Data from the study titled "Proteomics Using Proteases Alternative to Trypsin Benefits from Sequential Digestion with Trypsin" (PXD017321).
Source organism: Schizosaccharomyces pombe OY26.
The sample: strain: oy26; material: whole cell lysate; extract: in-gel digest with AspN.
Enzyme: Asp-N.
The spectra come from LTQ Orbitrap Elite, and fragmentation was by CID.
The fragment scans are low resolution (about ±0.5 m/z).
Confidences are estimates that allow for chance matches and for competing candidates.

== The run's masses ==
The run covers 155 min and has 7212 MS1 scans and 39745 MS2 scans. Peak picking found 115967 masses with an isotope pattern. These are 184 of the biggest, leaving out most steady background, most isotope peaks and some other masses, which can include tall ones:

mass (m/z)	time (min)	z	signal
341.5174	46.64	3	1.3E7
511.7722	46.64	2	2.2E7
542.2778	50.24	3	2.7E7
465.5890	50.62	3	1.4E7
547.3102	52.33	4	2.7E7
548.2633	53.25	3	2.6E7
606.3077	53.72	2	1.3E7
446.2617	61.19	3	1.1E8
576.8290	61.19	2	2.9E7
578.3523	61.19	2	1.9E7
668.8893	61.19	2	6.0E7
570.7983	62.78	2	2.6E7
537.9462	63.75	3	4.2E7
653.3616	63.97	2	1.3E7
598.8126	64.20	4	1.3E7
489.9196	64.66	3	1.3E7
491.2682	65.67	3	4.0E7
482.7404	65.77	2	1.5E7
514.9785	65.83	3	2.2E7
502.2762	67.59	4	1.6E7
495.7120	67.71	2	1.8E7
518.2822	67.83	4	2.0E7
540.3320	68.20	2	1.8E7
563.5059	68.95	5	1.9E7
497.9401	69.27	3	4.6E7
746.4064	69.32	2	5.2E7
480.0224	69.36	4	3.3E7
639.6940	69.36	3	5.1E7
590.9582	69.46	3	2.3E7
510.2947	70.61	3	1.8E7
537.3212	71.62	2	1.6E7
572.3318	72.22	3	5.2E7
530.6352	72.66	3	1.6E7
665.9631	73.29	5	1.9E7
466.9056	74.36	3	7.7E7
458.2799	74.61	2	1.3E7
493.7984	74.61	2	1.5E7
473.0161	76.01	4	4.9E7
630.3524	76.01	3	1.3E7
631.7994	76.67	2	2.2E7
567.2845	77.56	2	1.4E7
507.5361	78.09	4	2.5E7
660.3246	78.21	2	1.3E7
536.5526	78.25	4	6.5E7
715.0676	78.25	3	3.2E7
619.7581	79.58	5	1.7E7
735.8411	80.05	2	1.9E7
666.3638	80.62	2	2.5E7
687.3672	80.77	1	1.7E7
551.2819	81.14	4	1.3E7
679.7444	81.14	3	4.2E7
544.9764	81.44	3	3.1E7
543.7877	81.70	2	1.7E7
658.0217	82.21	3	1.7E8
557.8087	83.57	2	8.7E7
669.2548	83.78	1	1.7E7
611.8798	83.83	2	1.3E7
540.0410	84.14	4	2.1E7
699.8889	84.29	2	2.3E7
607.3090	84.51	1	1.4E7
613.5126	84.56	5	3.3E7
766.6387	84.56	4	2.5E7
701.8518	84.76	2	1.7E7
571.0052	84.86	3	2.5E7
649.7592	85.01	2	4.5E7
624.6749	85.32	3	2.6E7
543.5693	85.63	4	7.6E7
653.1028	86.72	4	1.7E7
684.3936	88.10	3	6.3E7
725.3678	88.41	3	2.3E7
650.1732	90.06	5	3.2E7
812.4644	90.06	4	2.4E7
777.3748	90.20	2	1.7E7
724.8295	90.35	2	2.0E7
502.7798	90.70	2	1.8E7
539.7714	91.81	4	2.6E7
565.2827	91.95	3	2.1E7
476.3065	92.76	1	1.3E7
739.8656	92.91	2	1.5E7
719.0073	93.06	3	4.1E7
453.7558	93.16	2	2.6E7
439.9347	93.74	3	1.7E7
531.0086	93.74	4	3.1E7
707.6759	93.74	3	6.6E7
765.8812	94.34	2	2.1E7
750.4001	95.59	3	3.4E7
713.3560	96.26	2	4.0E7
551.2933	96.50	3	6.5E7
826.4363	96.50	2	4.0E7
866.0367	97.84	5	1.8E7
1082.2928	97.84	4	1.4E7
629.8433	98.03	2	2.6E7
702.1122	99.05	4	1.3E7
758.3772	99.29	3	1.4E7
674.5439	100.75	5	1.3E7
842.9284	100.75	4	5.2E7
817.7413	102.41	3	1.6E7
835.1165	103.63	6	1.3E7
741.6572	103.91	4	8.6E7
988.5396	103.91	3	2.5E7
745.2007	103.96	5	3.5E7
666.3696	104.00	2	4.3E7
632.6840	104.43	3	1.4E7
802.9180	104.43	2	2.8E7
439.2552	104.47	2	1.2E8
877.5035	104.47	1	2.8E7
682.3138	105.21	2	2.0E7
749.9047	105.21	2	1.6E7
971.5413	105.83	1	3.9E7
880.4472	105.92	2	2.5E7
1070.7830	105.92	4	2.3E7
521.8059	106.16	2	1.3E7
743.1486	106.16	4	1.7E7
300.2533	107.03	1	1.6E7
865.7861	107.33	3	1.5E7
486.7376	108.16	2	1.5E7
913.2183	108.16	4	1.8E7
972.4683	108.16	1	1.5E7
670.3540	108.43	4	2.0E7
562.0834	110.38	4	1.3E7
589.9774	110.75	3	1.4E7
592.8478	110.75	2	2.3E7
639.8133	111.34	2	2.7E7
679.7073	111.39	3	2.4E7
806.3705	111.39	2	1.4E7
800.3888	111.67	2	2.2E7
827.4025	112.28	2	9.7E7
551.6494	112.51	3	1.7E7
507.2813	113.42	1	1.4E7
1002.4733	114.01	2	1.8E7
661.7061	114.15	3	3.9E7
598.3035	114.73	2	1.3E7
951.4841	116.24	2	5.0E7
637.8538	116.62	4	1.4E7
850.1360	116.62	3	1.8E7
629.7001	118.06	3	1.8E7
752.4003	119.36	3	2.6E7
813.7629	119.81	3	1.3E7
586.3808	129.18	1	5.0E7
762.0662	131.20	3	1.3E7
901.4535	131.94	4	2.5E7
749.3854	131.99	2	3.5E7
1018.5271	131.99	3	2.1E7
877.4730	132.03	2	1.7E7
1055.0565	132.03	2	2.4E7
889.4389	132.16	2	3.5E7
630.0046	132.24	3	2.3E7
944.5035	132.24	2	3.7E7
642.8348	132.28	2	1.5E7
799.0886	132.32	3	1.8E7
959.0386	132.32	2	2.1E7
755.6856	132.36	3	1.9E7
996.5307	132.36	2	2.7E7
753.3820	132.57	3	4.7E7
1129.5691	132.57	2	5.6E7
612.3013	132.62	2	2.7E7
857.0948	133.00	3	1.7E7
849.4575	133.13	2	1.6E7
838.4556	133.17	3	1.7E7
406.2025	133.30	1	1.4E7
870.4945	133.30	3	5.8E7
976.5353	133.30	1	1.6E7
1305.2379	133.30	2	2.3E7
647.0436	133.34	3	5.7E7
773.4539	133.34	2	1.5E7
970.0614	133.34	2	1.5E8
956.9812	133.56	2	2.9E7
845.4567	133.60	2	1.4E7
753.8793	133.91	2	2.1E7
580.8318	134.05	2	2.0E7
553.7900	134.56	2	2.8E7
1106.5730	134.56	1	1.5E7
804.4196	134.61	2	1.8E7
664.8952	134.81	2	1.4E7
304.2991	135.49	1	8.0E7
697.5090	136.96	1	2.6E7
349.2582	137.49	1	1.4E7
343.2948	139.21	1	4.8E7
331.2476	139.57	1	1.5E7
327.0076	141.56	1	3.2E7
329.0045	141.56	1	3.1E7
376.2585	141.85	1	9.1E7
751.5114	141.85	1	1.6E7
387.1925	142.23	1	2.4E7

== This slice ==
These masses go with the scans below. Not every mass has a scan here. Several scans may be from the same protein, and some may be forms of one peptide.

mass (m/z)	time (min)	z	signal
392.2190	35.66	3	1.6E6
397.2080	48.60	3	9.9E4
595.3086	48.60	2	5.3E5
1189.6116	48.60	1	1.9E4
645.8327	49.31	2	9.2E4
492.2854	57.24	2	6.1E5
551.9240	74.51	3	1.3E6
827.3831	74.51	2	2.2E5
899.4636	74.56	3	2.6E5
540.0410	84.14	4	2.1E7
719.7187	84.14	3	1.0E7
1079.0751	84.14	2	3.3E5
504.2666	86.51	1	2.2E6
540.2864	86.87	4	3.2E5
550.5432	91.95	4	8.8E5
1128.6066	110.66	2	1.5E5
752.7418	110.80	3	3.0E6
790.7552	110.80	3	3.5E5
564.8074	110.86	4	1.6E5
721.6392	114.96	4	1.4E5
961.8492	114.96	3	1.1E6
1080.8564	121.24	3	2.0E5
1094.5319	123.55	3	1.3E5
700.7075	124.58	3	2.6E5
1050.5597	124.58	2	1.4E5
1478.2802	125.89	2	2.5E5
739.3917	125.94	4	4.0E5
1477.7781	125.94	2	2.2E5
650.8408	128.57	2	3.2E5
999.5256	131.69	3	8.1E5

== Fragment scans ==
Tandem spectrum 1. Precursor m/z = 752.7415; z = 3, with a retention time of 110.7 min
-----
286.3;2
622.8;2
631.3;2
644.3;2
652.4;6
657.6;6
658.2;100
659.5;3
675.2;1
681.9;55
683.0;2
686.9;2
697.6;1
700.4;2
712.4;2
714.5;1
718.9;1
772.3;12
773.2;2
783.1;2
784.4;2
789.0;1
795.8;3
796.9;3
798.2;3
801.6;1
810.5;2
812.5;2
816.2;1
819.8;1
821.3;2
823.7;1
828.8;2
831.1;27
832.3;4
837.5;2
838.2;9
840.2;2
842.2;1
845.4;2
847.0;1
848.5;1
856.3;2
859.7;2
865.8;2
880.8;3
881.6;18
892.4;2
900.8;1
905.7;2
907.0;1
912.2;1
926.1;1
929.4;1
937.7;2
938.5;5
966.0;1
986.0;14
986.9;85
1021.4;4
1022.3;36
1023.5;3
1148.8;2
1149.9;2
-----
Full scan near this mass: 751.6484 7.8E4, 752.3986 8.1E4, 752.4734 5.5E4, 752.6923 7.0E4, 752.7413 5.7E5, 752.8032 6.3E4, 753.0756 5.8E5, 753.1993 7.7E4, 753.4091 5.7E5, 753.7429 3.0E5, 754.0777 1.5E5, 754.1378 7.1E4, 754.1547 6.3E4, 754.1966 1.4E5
Peak annotations: y15^2 (772.3), y17^2 (880.8), y19^2 (986.0), y20^2 (1021.4), y20^3 (681.9)
First choice: DVAPLSMGIETAGGVMTPLIKR (high, 90%)

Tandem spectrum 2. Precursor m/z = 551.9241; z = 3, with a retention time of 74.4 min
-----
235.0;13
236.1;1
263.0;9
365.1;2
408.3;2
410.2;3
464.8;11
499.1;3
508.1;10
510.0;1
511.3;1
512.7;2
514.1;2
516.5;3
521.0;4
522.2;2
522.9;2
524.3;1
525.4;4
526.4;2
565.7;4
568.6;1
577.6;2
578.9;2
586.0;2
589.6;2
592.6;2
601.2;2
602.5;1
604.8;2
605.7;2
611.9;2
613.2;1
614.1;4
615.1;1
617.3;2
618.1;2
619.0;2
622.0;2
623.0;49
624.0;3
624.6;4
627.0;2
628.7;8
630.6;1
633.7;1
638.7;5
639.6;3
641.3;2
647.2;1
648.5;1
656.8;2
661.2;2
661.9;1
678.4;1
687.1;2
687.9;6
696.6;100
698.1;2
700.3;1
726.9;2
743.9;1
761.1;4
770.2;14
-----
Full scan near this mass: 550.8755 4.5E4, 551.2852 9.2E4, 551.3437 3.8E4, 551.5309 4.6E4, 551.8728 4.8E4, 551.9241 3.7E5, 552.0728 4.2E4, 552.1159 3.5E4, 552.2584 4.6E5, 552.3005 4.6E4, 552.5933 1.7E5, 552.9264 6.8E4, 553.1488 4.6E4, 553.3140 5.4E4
Peak annotations: y11^2 (623.0), y12^2 (696.6), y12^3 (464.8), b2 (263.0), b3 (410.2), b4 (525.4), a2 (235.0), y13^2 or b13^2 (770.2)
First choice: DFFN[Deamidated]GKEPC[Carbamidomethyl]KSINP (moderate, 75%); else DFFNGKEPC[Carbamidomethyl]KSIN[Deamidated]P (very low, 5%)

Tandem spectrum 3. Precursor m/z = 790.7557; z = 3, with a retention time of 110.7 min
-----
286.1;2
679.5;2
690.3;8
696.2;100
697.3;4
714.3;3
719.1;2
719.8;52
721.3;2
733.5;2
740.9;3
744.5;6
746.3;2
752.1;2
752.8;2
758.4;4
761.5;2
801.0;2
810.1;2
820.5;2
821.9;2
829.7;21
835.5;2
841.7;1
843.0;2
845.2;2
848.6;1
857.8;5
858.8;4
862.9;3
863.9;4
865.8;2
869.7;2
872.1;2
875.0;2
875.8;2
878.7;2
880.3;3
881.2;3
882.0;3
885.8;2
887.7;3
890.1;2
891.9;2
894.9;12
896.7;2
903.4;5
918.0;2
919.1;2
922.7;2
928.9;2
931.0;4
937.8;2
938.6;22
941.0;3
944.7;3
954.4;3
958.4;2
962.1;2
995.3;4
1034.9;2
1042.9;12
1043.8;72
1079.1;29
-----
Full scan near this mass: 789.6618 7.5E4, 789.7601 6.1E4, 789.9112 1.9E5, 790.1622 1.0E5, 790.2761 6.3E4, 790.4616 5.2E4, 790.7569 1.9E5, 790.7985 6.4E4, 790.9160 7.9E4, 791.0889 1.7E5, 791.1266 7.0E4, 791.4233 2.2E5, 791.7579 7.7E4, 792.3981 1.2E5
Peak annotations: y13^2 (679.5), y17^2 (894.9), y20^2 (1042.9), y20^3 (696.2), y21^3 (719.8), b7 (714.3)
First choice: DVAPLSMGIETAGGVMTPLIKRN (high, 90%)

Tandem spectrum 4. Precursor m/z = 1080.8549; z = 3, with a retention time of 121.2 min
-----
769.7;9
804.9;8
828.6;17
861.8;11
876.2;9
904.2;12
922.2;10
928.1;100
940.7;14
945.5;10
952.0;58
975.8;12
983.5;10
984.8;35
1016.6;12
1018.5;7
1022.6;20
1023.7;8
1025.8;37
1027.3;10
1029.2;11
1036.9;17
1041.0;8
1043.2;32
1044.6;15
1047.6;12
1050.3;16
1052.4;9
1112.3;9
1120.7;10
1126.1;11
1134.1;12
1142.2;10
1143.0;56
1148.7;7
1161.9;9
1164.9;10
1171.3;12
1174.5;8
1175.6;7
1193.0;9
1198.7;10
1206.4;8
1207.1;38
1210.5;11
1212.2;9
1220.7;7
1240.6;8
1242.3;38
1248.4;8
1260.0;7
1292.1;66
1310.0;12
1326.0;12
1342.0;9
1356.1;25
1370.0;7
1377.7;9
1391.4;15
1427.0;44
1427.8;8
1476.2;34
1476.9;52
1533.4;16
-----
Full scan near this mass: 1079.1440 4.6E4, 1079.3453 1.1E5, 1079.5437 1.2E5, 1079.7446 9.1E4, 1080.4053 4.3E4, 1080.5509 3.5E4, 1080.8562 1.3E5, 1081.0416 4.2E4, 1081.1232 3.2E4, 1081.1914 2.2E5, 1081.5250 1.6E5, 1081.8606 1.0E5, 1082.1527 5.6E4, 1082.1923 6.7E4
Peak annotations: y12 (1120.7), b15^2 (876.2), b16^2 (940.7), b17^2 (975.8), b18^2 (1025.8), b21^2 (1171.3), b22^3 (804.9), b23^2 (1242.3), b23^3 (828.6), b24^2 (1292.1), b26^2 (1391.4), b26^3 (928.1), b27^2 (1427.0), b28^2 (1476.2), b28^3 (984.8)
First choice: DFFN[Deamidated]GKEPC[Carbamidomethyl]KSINPDEAVAYGAAVQAAVLTG (low, 60%); else DFFNGKEPC[Carbamidomethyl]KSIN[Deamidated]PDEAVAYGAAVQAAVLTG (very low, 15%)

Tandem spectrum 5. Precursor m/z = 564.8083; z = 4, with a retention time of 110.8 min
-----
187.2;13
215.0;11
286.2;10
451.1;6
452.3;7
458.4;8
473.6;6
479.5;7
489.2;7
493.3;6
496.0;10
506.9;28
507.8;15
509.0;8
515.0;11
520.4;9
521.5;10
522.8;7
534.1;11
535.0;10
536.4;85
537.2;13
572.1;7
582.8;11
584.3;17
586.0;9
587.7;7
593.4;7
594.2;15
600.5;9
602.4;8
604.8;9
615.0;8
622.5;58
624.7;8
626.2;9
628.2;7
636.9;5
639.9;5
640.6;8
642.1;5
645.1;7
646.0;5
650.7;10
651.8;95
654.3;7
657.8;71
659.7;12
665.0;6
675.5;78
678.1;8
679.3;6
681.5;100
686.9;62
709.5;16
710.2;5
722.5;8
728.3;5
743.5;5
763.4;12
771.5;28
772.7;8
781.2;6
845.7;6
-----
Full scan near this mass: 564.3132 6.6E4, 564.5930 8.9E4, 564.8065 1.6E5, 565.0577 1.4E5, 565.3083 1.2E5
Against scan 3, the neutral mass is about 114.04 Da lighter. Moved by the same mass, divided by the ion's charge: scan 3's y13^2 to 622.5 (y12^2 here), y20^3 to 657.8 (y19^3 here), y21^3 to 681.5 (y20^3 here).
Peak annotations: y5 (626.2), y10^2 (536.4), y11^2 (572.1), y12^2 (622.5), y13^2 (686.9), y13^3 (458.4), y19^3 (657.8), y20^3 (681.5), b2 (215.0), b8 (771.5), b12^2 (593.4), b14^2 (650.7), y6-18 (709.5), b12-18^2 (584.3), a2 (187.2), b3 or y2-17 (286.2), b8+i (772.7)
First choice: DVAPLSMGIETAGGVMTPLIKR (very high, 99%)

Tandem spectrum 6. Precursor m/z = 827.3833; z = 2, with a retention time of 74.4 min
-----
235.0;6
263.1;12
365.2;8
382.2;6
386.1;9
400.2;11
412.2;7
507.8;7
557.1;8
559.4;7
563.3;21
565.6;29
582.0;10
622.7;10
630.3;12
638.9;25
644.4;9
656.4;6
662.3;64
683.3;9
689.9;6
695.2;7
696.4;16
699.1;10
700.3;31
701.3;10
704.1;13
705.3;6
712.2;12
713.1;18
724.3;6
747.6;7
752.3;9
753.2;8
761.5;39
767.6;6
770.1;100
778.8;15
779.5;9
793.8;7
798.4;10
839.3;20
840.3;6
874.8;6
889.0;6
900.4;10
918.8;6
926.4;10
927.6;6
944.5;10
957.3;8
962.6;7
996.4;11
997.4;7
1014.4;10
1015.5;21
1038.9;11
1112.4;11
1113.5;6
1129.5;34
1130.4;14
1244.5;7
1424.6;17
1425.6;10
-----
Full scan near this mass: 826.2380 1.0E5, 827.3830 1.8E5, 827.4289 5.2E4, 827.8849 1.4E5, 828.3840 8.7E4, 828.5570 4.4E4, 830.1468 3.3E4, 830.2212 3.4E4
Peak annotations: y8 (944.5), y10 (1129.5), y11 (1244.5), y11^2 (622.7), y12^2 (696.4), b2 (263.1), b5 (582.0), b7 (839.3), b11^2 (656.4), b12 (1424.6), y4-18 (412.2), y6-18 (700.3), y7-17 (798.4), y8-18 (926.4), a2 (235.0), a3 (382.2), y13^2 or b13^2 (770.1), b7+i (840.3), y8-18+i (927.6), y10+i (1130.4), b12+i (1425.6)
First choice: DFFN[Deamidated]GKEPC[Carbamidomethyl]KSINP (high, 95%)

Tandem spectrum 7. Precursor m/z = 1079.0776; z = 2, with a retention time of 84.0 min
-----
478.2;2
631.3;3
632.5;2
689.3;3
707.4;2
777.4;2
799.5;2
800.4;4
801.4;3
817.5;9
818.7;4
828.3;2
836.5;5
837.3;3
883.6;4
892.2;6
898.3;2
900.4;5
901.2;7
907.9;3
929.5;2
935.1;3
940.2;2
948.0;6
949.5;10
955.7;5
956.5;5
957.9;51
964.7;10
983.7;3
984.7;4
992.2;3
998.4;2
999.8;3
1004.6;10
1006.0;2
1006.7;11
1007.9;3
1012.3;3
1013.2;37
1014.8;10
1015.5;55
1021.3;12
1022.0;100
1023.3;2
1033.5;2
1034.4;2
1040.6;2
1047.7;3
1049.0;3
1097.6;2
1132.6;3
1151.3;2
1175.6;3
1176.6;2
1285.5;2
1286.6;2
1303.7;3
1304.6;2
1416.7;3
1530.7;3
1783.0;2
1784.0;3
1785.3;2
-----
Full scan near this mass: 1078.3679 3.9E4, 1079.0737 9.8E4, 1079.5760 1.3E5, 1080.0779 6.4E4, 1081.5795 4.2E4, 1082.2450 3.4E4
Peak annotations: y5 (631.3), y7 (817.5), y16^2 (900.4), y17^2 (964.7), y18^2 (1022.0), y7-18 (799.5), y7-17 (800.4), y10-17 (1175.6), y11-17 (1303.7), y12-17 (1416.7), y16-17 (1783.0), b7-17 (707.4), b10-17 (1047.7), y10-17+i (1176.6), y11-17+i (1304.6), y16-17+i (1784.0)
First choice: DNQPGVLIQVFEGERARTK (high, 90%)

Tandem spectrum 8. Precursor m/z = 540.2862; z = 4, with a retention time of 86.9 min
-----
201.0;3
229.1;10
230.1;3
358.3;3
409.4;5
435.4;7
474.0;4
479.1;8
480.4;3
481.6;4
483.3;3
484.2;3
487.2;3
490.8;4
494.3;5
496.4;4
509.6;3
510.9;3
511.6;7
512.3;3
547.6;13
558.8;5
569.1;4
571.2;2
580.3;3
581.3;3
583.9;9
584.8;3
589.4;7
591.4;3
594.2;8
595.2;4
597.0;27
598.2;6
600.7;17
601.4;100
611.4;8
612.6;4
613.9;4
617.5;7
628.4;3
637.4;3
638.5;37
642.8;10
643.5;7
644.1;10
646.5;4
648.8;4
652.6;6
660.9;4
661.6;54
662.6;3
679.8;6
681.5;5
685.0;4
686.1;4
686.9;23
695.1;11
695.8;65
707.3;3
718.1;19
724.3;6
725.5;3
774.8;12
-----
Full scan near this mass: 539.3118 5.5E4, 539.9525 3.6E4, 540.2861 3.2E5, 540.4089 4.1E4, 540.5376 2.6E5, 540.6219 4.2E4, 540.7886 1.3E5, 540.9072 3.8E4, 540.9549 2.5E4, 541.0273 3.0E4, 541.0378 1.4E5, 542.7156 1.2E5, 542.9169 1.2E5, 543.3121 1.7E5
Peak annotations: y9^2 (547.6), y10^2 (597.0), y11^2 (661.6), y12^2 (718.1), y12^3 (479.1), y13^2 (774.8), y16^3 (601.4), y17^3 (644.1), b6 (611.4), b7 (724.3), b6-17 (594.2), b7+i (725.5)
First choice: DNQPGVLIQ[Deamidated]VFEGERARTK (low, 45%); else DNQPGVLIQVFEGERAR[Deamidated]TK (very low, 25%); else DNQPGVLIQVFEGER[Deamidated]ARTK (very low, 20%)

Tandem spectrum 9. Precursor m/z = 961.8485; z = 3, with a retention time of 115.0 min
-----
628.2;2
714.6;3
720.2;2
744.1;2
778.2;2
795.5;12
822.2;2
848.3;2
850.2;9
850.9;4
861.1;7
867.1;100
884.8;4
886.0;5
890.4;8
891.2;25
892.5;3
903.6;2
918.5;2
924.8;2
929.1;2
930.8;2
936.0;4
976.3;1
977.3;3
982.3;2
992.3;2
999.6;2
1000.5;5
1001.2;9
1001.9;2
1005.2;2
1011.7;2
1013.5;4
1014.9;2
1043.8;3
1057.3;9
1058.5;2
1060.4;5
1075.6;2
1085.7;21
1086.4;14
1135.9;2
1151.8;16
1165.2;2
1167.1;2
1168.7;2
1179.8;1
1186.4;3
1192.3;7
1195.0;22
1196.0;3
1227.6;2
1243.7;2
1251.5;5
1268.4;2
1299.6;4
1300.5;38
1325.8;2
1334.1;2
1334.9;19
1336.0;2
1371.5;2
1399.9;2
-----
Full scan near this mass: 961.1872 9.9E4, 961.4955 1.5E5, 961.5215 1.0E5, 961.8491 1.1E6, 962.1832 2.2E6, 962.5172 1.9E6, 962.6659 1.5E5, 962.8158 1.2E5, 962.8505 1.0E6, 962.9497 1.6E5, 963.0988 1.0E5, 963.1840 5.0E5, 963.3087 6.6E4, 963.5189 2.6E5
Compared with scan 3, this peptide measures about 513.28 Da heavier. The peaks in common include scan 3's b7. Moved by the same mass, divided by the ion's charge: that scan's y13^2 to 936.0 (y18^2 here), y20^3 to 867.1 (y25^3 here).
Peak annotations: y9 (1043.8), y16^2 (850.2), y18^2 (936.0), y20^2 (1057.3), y21^2 (1085.7), y23^2 (1195.0), y24^2 (1251.5), y25^3 (867.1), b7 (714.6), b10 (1013.5)
First choice: DVAPLSMGIETAGGVMTPLIKRNTTIPT (very high, 99%)

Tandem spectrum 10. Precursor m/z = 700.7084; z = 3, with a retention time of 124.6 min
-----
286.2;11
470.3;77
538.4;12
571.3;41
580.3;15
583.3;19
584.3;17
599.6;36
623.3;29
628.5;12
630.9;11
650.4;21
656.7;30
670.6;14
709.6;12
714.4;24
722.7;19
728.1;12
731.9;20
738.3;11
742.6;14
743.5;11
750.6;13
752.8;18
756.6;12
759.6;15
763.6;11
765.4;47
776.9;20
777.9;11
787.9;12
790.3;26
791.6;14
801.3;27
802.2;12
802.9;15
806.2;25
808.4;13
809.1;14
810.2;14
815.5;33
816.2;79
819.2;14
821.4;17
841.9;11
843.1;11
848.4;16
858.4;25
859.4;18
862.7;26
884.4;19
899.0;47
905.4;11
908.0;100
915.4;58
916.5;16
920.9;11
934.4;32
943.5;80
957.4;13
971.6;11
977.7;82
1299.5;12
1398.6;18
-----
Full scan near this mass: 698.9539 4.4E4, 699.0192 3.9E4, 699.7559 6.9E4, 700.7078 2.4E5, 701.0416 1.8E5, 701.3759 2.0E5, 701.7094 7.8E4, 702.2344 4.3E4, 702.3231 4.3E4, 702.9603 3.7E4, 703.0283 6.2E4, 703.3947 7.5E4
Against scan 1, the neutral mass is about 156.10 Da lighter. Shifted by that mass, divided by the ion's charge: scan 1's y17^2 to 802.9 (y16^2 here), y19^2 to 908.0 (y18^2 here), y20^2 to 943.5 (y19^2 here).
Peak annotations: y4 (470.3), y5 (571.3), y7 (801.3), y8 (858.4), y9 (915.4), y15^2 (759.6), y16^2 (802.9), y18^2 (908.0), y19^2 (943.5), b6 (583.3), b7 (714.4), b9 (884.4), b14 (1299.5), b14^2 (650.4), b15 (1398.6), b16^2 (765.4), b17^2 (816.2), b19^2 (920.9), b20^2 (977.7), y18-18^2 (899.0), b3 or y5^2 (286.2), y7+i (802.2), y9+i (916.5)
First choice: DVAPLSMGIETAGGVMTPLIK (very high, 99%)

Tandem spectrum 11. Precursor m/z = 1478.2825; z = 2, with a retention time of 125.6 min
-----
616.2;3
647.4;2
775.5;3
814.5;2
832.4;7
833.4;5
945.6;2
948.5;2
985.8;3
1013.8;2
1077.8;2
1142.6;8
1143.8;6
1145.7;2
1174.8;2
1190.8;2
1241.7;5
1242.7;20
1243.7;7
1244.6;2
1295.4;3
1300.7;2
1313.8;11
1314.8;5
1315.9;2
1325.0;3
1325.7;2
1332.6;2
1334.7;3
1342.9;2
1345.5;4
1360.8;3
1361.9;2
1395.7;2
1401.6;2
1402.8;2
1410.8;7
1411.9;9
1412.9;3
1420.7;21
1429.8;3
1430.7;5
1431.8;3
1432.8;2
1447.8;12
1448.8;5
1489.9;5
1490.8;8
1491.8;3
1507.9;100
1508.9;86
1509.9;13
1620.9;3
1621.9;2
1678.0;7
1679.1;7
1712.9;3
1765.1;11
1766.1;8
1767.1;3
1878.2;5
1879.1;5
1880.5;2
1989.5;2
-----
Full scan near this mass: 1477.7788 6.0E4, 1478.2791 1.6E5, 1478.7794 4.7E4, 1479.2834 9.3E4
Peak annotations: y10 (1145.7), y11 (1242.7), y12 (1313.8), y13 (1410.8), y14 (1507.9), y15 (1620.9), y16 (1678.0), y17 (1765.1), y18 (1878.2), y26^2 (1420.7), b5 (616.2), b8 (948.5), b12 (1334.7), b13 (1447.8), b16 (1712.9), y14-18 (1489.9), y14-17 (1490.8), b13-18 (1429.8), b13-17 (1430.7), y11+i (1243.7), y12+i (1314.8), b13-17+i (1431.8), b13+i (1448.8), y14-17+i (1491.8), y14+i (1508.9), y15+i (1621.9), y16+i (1679.1), y17+i (1766.1), y18+i (1879.1)
First choice: DC[Carbamidomethyl]NLLGKFELSGIPPAPRGVPQIEVTF at M+1 (very high, 98%)

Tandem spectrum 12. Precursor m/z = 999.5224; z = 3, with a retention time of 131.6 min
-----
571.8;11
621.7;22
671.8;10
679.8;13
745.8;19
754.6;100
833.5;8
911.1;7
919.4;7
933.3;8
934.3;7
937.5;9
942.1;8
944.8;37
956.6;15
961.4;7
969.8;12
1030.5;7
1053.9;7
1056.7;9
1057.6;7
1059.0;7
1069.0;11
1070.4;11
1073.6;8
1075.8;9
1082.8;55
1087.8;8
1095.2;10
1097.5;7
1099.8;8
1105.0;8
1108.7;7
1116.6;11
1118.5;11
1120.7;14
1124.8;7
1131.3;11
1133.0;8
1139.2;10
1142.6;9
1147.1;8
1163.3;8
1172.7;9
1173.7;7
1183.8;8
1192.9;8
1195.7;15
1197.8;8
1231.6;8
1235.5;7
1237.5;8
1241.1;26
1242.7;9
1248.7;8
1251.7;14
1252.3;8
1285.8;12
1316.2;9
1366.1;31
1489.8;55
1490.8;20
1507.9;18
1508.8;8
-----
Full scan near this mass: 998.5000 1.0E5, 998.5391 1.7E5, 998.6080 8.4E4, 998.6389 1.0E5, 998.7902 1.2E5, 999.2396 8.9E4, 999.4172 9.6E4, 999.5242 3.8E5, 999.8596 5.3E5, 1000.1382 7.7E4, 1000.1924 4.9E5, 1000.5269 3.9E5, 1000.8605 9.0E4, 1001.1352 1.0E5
Peak annotations: none
First choice: none found

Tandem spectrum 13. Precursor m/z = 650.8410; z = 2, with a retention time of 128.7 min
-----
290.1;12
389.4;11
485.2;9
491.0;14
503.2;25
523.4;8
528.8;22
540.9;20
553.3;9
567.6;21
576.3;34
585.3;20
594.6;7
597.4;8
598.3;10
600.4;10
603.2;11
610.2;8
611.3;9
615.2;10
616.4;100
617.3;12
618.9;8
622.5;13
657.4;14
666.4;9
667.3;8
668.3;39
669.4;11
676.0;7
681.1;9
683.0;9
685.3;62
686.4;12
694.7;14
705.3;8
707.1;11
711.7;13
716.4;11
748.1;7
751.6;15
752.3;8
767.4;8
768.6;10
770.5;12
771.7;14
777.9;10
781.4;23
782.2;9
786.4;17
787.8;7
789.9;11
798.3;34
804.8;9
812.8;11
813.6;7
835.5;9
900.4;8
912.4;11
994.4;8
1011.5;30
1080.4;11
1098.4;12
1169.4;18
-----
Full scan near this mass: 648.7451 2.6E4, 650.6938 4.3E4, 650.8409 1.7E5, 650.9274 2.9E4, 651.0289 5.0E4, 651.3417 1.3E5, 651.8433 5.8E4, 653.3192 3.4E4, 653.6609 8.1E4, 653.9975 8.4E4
Peak annotations: y3 (290.1), y5 (503.2), y6 (616.4), y8 (786.4), y9 (900.4), b7 (685.3), b8 (798.3), b9 (912.4), b10 (1011.5), b11 (1098.4), y5-18 (485.2), y6-18 (598.3), b7-17 (668.3), b8-17 (781.4), b10-17 (994.4), b11-18 (1080.4), y6+i (617.3), b7-17+i (669.4), b7+i (686.4), b8-17+i (782.2)
First choice: DVDANGILNVSAL (very high, 99%)

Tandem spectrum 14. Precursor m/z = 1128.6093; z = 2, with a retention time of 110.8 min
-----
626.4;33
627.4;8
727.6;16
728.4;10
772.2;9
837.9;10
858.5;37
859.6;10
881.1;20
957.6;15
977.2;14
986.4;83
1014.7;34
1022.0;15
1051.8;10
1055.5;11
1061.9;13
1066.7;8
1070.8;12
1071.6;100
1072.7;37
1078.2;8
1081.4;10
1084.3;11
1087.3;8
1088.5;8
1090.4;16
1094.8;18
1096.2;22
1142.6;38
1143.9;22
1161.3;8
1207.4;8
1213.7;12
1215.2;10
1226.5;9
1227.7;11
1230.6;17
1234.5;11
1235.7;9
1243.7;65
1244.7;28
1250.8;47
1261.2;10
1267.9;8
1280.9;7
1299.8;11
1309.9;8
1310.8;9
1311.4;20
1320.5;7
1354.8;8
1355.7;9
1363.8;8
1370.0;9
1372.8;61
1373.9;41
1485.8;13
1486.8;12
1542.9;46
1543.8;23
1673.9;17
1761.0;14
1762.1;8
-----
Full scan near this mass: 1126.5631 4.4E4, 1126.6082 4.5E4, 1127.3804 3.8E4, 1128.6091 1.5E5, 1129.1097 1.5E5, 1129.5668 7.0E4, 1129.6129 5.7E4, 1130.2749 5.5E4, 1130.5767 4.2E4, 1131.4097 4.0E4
The same neutral mass as scan 1, in a different charge state and at about the same time. Shared peaks include scan 1's y15^2, y17^2 and y19^2.
Peak annotations: y5 (626.4), y6 (727.6), y7 (858.5), y8 (957.6), y9 (1014.7), y10 (1071.6), y11 (1142.6), y12 (1243.7), y13 (1372.8), y14 (1485.8), y15 (1542.9), y15^2 (772.2), y16 (1673.9), y17 (1761.0), y17^2 (881.1), y19^2 (986.4), b14 (1299.8), y13-18 (1354.8), y13-17 (1355.7), y5+i (627.4), y6+i (728.4), y7+i (859.6), y10+i (1072.7), y12+i (1244.7), y13+i (1373.9), y14+i (1486.8), y15+i (1543.8), y17+i (1762.1)
First choice: DVAPLSMGIETAGGVMTPLIKR (very high, 99%)

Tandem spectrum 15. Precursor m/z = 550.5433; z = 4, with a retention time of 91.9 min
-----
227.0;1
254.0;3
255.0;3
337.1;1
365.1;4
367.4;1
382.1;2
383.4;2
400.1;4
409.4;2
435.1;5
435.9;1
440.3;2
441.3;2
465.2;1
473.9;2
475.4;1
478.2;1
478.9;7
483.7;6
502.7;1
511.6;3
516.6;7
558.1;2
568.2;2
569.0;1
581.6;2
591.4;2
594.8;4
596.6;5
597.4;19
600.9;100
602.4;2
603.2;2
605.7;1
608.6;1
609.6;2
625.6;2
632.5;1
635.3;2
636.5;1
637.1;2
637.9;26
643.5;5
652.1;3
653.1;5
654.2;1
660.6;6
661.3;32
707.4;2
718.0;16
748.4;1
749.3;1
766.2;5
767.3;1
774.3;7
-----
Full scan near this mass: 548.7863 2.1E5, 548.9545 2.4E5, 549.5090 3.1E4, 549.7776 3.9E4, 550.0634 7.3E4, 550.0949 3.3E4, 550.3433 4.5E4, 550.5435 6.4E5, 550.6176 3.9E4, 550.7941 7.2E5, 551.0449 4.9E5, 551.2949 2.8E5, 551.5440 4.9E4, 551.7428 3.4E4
Peak annotations: y11^2 (661.3), y16^3 (600.9), b3 (400.1), b6 (653.1), b7 (766.2), b2-18 (254.0), b6+i (654.2), b7+i (767.3)
First choice: [Acetyl]-DNQPGVLIQVFEGERARTK (moderate, 75%)

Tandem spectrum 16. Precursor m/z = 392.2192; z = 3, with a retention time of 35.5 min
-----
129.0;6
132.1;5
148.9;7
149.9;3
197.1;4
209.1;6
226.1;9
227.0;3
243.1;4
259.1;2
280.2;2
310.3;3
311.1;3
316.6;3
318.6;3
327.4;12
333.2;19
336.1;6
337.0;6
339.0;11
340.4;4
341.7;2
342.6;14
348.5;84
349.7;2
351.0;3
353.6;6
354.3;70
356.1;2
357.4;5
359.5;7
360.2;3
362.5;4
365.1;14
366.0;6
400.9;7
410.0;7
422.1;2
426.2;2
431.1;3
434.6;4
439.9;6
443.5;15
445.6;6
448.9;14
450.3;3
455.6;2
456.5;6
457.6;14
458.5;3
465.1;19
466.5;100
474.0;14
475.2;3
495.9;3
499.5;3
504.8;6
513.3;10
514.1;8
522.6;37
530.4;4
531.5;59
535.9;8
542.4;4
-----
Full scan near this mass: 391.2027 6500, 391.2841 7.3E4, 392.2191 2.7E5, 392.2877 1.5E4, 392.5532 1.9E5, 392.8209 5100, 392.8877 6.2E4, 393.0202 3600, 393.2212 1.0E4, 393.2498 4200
Peak annotations: y1 (132.1), y8^2 (466.5), y9^3 (354.3), b9^2 (522.6), b2-18 (226.1), b8-18^2 (448.9), b9-18^2 (513.3)
First choice: DKGRLSKEEI (moderate, 65%)

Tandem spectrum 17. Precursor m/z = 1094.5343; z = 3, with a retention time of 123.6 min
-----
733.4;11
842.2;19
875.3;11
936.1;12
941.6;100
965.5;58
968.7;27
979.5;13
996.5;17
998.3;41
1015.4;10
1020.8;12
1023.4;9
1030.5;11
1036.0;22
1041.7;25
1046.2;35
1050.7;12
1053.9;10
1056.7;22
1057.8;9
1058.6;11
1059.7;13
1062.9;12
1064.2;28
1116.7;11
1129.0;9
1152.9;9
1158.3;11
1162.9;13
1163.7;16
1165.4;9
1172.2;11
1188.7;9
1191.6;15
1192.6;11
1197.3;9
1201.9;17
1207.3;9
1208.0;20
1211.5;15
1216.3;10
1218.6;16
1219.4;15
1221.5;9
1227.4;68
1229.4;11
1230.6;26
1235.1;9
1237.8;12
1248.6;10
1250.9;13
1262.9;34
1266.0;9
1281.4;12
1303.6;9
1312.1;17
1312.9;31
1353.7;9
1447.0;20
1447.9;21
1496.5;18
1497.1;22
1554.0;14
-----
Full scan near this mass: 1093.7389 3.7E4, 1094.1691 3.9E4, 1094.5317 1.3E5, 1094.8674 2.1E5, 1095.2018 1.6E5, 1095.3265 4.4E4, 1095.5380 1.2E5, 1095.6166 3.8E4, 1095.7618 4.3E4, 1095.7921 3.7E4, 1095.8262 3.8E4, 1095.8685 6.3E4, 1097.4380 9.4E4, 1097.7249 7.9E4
Peak annotations: y24^2 (1201.9), b17^2 (996.5), b18^2 (1046.2), b22^2 (1227.4), b23^2 (1262.9), b24^2 (1312.1), b26^3 (941.6), b27^3 (965.5), b28^3 (998.3), b12^2 or b6-18 (733.4), y13 or b21^2 (1191.6)
First choice: [Acetyl]-DFFNGKEPC[Carbamidomethyl]KSINPDEAVAYGAAVQAAVLTG (very low, 30%)

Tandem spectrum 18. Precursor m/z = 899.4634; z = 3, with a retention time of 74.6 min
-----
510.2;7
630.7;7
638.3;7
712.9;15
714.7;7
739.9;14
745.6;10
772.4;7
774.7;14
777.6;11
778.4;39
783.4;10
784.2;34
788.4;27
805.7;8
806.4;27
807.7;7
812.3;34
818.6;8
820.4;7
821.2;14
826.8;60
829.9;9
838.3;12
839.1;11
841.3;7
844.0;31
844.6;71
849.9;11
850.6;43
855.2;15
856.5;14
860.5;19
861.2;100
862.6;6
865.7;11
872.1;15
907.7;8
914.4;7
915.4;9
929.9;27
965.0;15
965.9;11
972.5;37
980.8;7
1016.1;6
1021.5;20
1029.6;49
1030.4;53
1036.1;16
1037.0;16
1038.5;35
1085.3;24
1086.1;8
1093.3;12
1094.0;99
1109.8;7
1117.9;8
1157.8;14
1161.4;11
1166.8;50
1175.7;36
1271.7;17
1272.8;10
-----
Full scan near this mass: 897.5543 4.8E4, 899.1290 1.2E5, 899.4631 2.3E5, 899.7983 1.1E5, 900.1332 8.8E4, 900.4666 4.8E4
Peak annotations: y4 (510.2), y5 (638.3), y7 (838.3), y9 (1038.5), y12^2 (712.9), b8 (914.4), b11 (1271.7), b12^2 (714.7), b14^2 (829.9), b16^2 (929.9), b17^2 (965.0), b18^2 (1029.6), b19^2 (1094.0), b20^3 (784.2), y9-17 (1021.5), y14^2 or b21^3 (826.8), b11+i (1272.8)
First choice: DKGRLSKEEIDRMVAEAEKYKAE at M+1 (high, 90%)

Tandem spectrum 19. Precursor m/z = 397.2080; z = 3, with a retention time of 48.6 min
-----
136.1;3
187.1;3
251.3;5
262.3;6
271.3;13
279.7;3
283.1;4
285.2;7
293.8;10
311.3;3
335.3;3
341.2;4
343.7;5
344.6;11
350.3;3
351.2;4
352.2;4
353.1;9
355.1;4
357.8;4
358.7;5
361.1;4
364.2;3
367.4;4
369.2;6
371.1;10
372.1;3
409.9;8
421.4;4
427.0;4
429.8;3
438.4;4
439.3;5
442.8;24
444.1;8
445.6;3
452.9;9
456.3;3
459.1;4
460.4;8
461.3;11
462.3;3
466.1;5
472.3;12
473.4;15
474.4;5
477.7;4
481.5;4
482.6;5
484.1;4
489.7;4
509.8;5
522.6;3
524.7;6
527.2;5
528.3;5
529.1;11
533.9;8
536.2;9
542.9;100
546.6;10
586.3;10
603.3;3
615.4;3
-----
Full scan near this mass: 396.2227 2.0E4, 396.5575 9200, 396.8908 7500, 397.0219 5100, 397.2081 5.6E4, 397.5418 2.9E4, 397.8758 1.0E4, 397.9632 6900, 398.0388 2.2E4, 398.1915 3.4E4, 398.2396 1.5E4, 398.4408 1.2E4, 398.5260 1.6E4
Peak annotations: b4 (473.4), b5^2 (293.8), b8^2 (461.3), b9^2 (542.9), b5 or y5-18 (586.3), imm. Y (136.1), b4+i (474.4)
First choice: KKSEIFSTYS (very high, 99%)

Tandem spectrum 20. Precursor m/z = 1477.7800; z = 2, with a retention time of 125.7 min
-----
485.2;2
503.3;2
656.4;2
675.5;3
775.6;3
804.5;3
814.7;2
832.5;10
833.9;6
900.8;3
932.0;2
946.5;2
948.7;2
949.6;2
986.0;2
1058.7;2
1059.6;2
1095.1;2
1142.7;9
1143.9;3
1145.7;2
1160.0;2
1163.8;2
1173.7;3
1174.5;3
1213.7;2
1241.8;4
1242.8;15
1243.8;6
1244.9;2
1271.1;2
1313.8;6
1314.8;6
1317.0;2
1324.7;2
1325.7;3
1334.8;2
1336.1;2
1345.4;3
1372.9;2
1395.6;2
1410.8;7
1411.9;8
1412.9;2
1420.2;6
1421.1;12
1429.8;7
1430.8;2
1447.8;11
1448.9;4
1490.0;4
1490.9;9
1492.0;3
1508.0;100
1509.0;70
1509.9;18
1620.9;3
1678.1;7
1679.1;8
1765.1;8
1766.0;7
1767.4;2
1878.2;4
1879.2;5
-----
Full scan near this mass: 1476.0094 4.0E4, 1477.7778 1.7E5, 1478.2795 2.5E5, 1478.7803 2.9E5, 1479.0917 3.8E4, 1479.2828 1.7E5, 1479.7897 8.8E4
Peak annotations: y10 (1145.7), y11 (1242.8), y12 (1313.8), y13 (1410.8), y14 (1508.0), y15 (1620.9), y16 (1678.1), y17 (1765.1), y18 (1878.2), b4 (503.3), b12 (1334.8), b13 (1447.8), y14-18 (1490.0), y14-17 (1490.9), b6-17 (656.4), b9-18 (1059.6), b10-17 (1173.7), b13-18 (1429.8), y11+i (1243.8), y12+i (1314.8), b13+i (1448.9), y14-17+i (1492.0), y14+i (1509.0), y16+i (1679.1), y17+i (1766.0), y18+i (1879.2)
First choice: DC[Carbamidomethyl]NLLGKFELSGIPPAPRGVPQIEVTF (very high, 99%)

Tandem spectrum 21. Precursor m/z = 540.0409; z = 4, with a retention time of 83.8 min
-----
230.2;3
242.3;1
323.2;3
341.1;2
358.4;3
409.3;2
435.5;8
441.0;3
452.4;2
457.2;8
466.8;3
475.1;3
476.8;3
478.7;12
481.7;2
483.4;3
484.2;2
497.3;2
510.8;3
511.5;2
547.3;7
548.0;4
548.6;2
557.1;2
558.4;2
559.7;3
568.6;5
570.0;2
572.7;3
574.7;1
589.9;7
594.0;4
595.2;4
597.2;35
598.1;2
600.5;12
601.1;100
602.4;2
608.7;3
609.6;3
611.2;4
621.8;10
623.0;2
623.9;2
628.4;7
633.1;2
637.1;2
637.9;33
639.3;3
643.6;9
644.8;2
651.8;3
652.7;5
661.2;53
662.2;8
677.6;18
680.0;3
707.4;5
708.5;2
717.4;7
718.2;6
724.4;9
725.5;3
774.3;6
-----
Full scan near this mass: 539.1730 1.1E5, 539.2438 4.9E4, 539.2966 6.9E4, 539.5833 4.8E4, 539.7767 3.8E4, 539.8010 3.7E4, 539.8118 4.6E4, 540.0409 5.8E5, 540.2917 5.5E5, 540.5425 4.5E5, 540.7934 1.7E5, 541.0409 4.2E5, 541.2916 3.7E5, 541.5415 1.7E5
Peak annotations: y9^2 (547.3), y10^2 (597.2), y11^2 (661.2), y12^2 (717.4), y12^3 (478.7), y16^3 (601.1), y17^3 (643.6), b6 (611.2), b7 (724.4), b7+i (725.5)
First choice: DNQPGVLIQVFEGERARTK (very high, 99%)

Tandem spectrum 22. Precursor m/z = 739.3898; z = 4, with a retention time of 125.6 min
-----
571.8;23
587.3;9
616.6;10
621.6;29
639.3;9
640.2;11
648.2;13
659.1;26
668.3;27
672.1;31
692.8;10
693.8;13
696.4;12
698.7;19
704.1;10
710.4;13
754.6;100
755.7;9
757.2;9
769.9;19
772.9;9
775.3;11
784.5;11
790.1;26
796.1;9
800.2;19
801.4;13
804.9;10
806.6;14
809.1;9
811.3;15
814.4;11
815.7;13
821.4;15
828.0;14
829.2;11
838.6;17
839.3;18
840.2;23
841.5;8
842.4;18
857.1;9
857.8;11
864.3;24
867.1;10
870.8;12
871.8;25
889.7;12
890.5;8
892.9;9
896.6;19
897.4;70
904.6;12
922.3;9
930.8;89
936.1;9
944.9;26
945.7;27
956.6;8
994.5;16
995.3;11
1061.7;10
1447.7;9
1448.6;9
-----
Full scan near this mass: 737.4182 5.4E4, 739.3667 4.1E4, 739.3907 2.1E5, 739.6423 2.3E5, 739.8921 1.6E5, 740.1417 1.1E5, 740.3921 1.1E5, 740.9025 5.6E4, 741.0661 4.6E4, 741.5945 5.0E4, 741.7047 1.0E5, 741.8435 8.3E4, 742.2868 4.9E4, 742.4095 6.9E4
Peak annotations: y14^2 (754.6), y15^2 (811.3), b13 (1447.7), b14^2 (772.9), b15^2 (821.4), b16^2 (857.1), b20^2 (1061.7), b26^3 or y18-18^2 (930.8), b13+i (1448.6)
First choice: DC[Carbamidomethyl]NLLGKFELSGIPPAPRGVPQIEVTF (high, 90%)

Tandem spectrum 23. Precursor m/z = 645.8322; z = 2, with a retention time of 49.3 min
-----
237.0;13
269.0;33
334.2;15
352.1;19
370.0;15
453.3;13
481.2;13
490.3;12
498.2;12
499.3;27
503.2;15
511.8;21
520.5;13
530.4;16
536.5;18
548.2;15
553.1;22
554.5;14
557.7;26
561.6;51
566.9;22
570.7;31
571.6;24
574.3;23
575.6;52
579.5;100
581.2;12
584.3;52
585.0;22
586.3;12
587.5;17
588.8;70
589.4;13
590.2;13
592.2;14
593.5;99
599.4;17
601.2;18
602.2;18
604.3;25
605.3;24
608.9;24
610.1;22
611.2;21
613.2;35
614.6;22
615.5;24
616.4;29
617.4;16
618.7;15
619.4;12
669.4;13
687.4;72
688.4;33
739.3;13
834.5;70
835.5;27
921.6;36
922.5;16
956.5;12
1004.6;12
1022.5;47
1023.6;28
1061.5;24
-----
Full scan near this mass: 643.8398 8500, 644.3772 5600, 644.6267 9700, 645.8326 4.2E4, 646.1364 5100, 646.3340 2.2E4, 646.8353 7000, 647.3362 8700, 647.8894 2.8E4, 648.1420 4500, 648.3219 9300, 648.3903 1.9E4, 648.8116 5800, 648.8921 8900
Peak annotations: y2 (269.0), y5 (604.3), y9 (1061.5), b5 (574.3), b6 (687.4), b7 (834.5), b8 (921.6), b9 (1022.5), b10^2 (593.5), y3-18 (352.1), b6-18 (669.4), b9-18 (1004.6), b6+i (688.4), b7+i (835.5), b8+i (922.5), b9+i (1023.6)
First choice: TKKSEIFSTYS (very high, 99%)

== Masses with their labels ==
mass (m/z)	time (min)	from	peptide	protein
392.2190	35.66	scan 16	DKGRLSKEEI (uncertain)	ssa2 (or a close relative), if the peptide is right
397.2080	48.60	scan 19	KKSEIFSTYS	ssa2
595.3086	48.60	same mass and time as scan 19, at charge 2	KKSEIFSTYS	ssa2
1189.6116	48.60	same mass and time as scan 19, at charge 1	KKSEIFSTYS	ssa2
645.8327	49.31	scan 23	TKKSEIFSTYS	ssa2
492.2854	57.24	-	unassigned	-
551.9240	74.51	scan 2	DFFN[Deamidated]GKEPC[Carbamidomethyl]KSINP (uncertain)	ssa2 (or a close relative), if the peptide is right
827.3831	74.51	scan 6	DFFN[Deamidated]GKEPC[Carbamidomethyl]KSINP	ssa2 (or a close relative)
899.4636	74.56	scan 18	DKGRLSKEEIDRMVAEAEKYKAE at M+1	ssa2
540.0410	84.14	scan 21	DNQPGVLIQVFEGERARTK	ssa2 (or a close relative)
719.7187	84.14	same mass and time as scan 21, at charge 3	DNQPGVLIQVFEGERARTK	ssa2 (or a close relative)
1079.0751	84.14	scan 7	DNQPGVLIQVFEGERARTK	ssa2 (or a close relative)
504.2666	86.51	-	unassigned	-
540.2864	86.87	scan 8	DNQPGVLIQ[Deamidated]VFEGERARTK (site uncertain)	ssa2 (or a close relative)
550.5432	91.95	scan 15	[Acetyl]-DNQPGVLIQVFEGERARTK (uncertain)	ssa2 (or a close relative), if the peptide is right
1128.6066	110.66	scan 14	DVAPLSMGIETAGGVMTPLIKR	ssa2
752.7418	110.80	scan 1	DVAPLSMGIETAGGVMTPLIKR	ssa2
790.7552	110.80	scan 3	DVAPLSMGIETAGGVMTPLIKRN	ssa2
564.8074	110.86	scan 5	DVAPLSMGIETAGGVMTPLIKR	ssa2
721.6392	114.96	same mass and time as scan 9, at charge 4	DVAPLSMGIETAGGVMTPLIKRNTTIPT	ssa2
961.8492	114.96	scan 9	DVAPLSMGIETAGGVMTPLIKRNTTIPT	ssa2
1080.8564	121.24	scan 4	DFFN[Deamidated]GKEPC[Carbamidomethyl]KSINPDEAVAYGAAVQAAVLTG (uncertain)	ssa2, if the peptide is right
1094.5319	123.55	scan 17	[Acetyl]-DFFNGKEPC[Carbamidomethyl]KSINPDEAVAYGAAVQAAVLTG (only a guess)	ssa2, if the peptide is right
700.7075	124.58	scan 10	DVAPLSMGIETAGGVMTPLIK	ssa2
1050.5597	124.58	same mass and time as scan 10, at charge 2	DVAPLSMGIETAGGVMTPLIK	ssa2
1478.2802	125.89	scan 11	DC[Carbamidomethyl]NLLGKFELSGIPPAPRGVPQIEVTF at M+1	ssa2 (or a close relative)
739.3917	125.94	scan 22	DC[Carbamidomethyl]NLLGKFELSGIPPAPRGVPQIEVTF	ssa2 (or a close relative)
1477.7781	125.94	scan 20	DC[Carbamidomethyl]NLLGKFELSGIPPAPRGVPQIEVTF	ssa2 (or a close relative)
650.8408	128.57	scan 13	DVDANGILNVSAL	ssa2 (or a close relative)
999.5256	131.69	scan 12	unassigned	-

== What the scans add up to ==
- Scans 1, 3, 5, 6, 7, 8, 9, 10, 11, 13, 14, 18, 19, 20, 21, 22 and 23: 11 peptides of Probable heat shock protein ssa2 (ssa2, O59855). These scans cover residues 350-363, 393-489 and 504-526 of its 647 residues. 4 of the peptides could also come from a close relative. Scans 2, 4, 15, 16 and 17 may belong here too.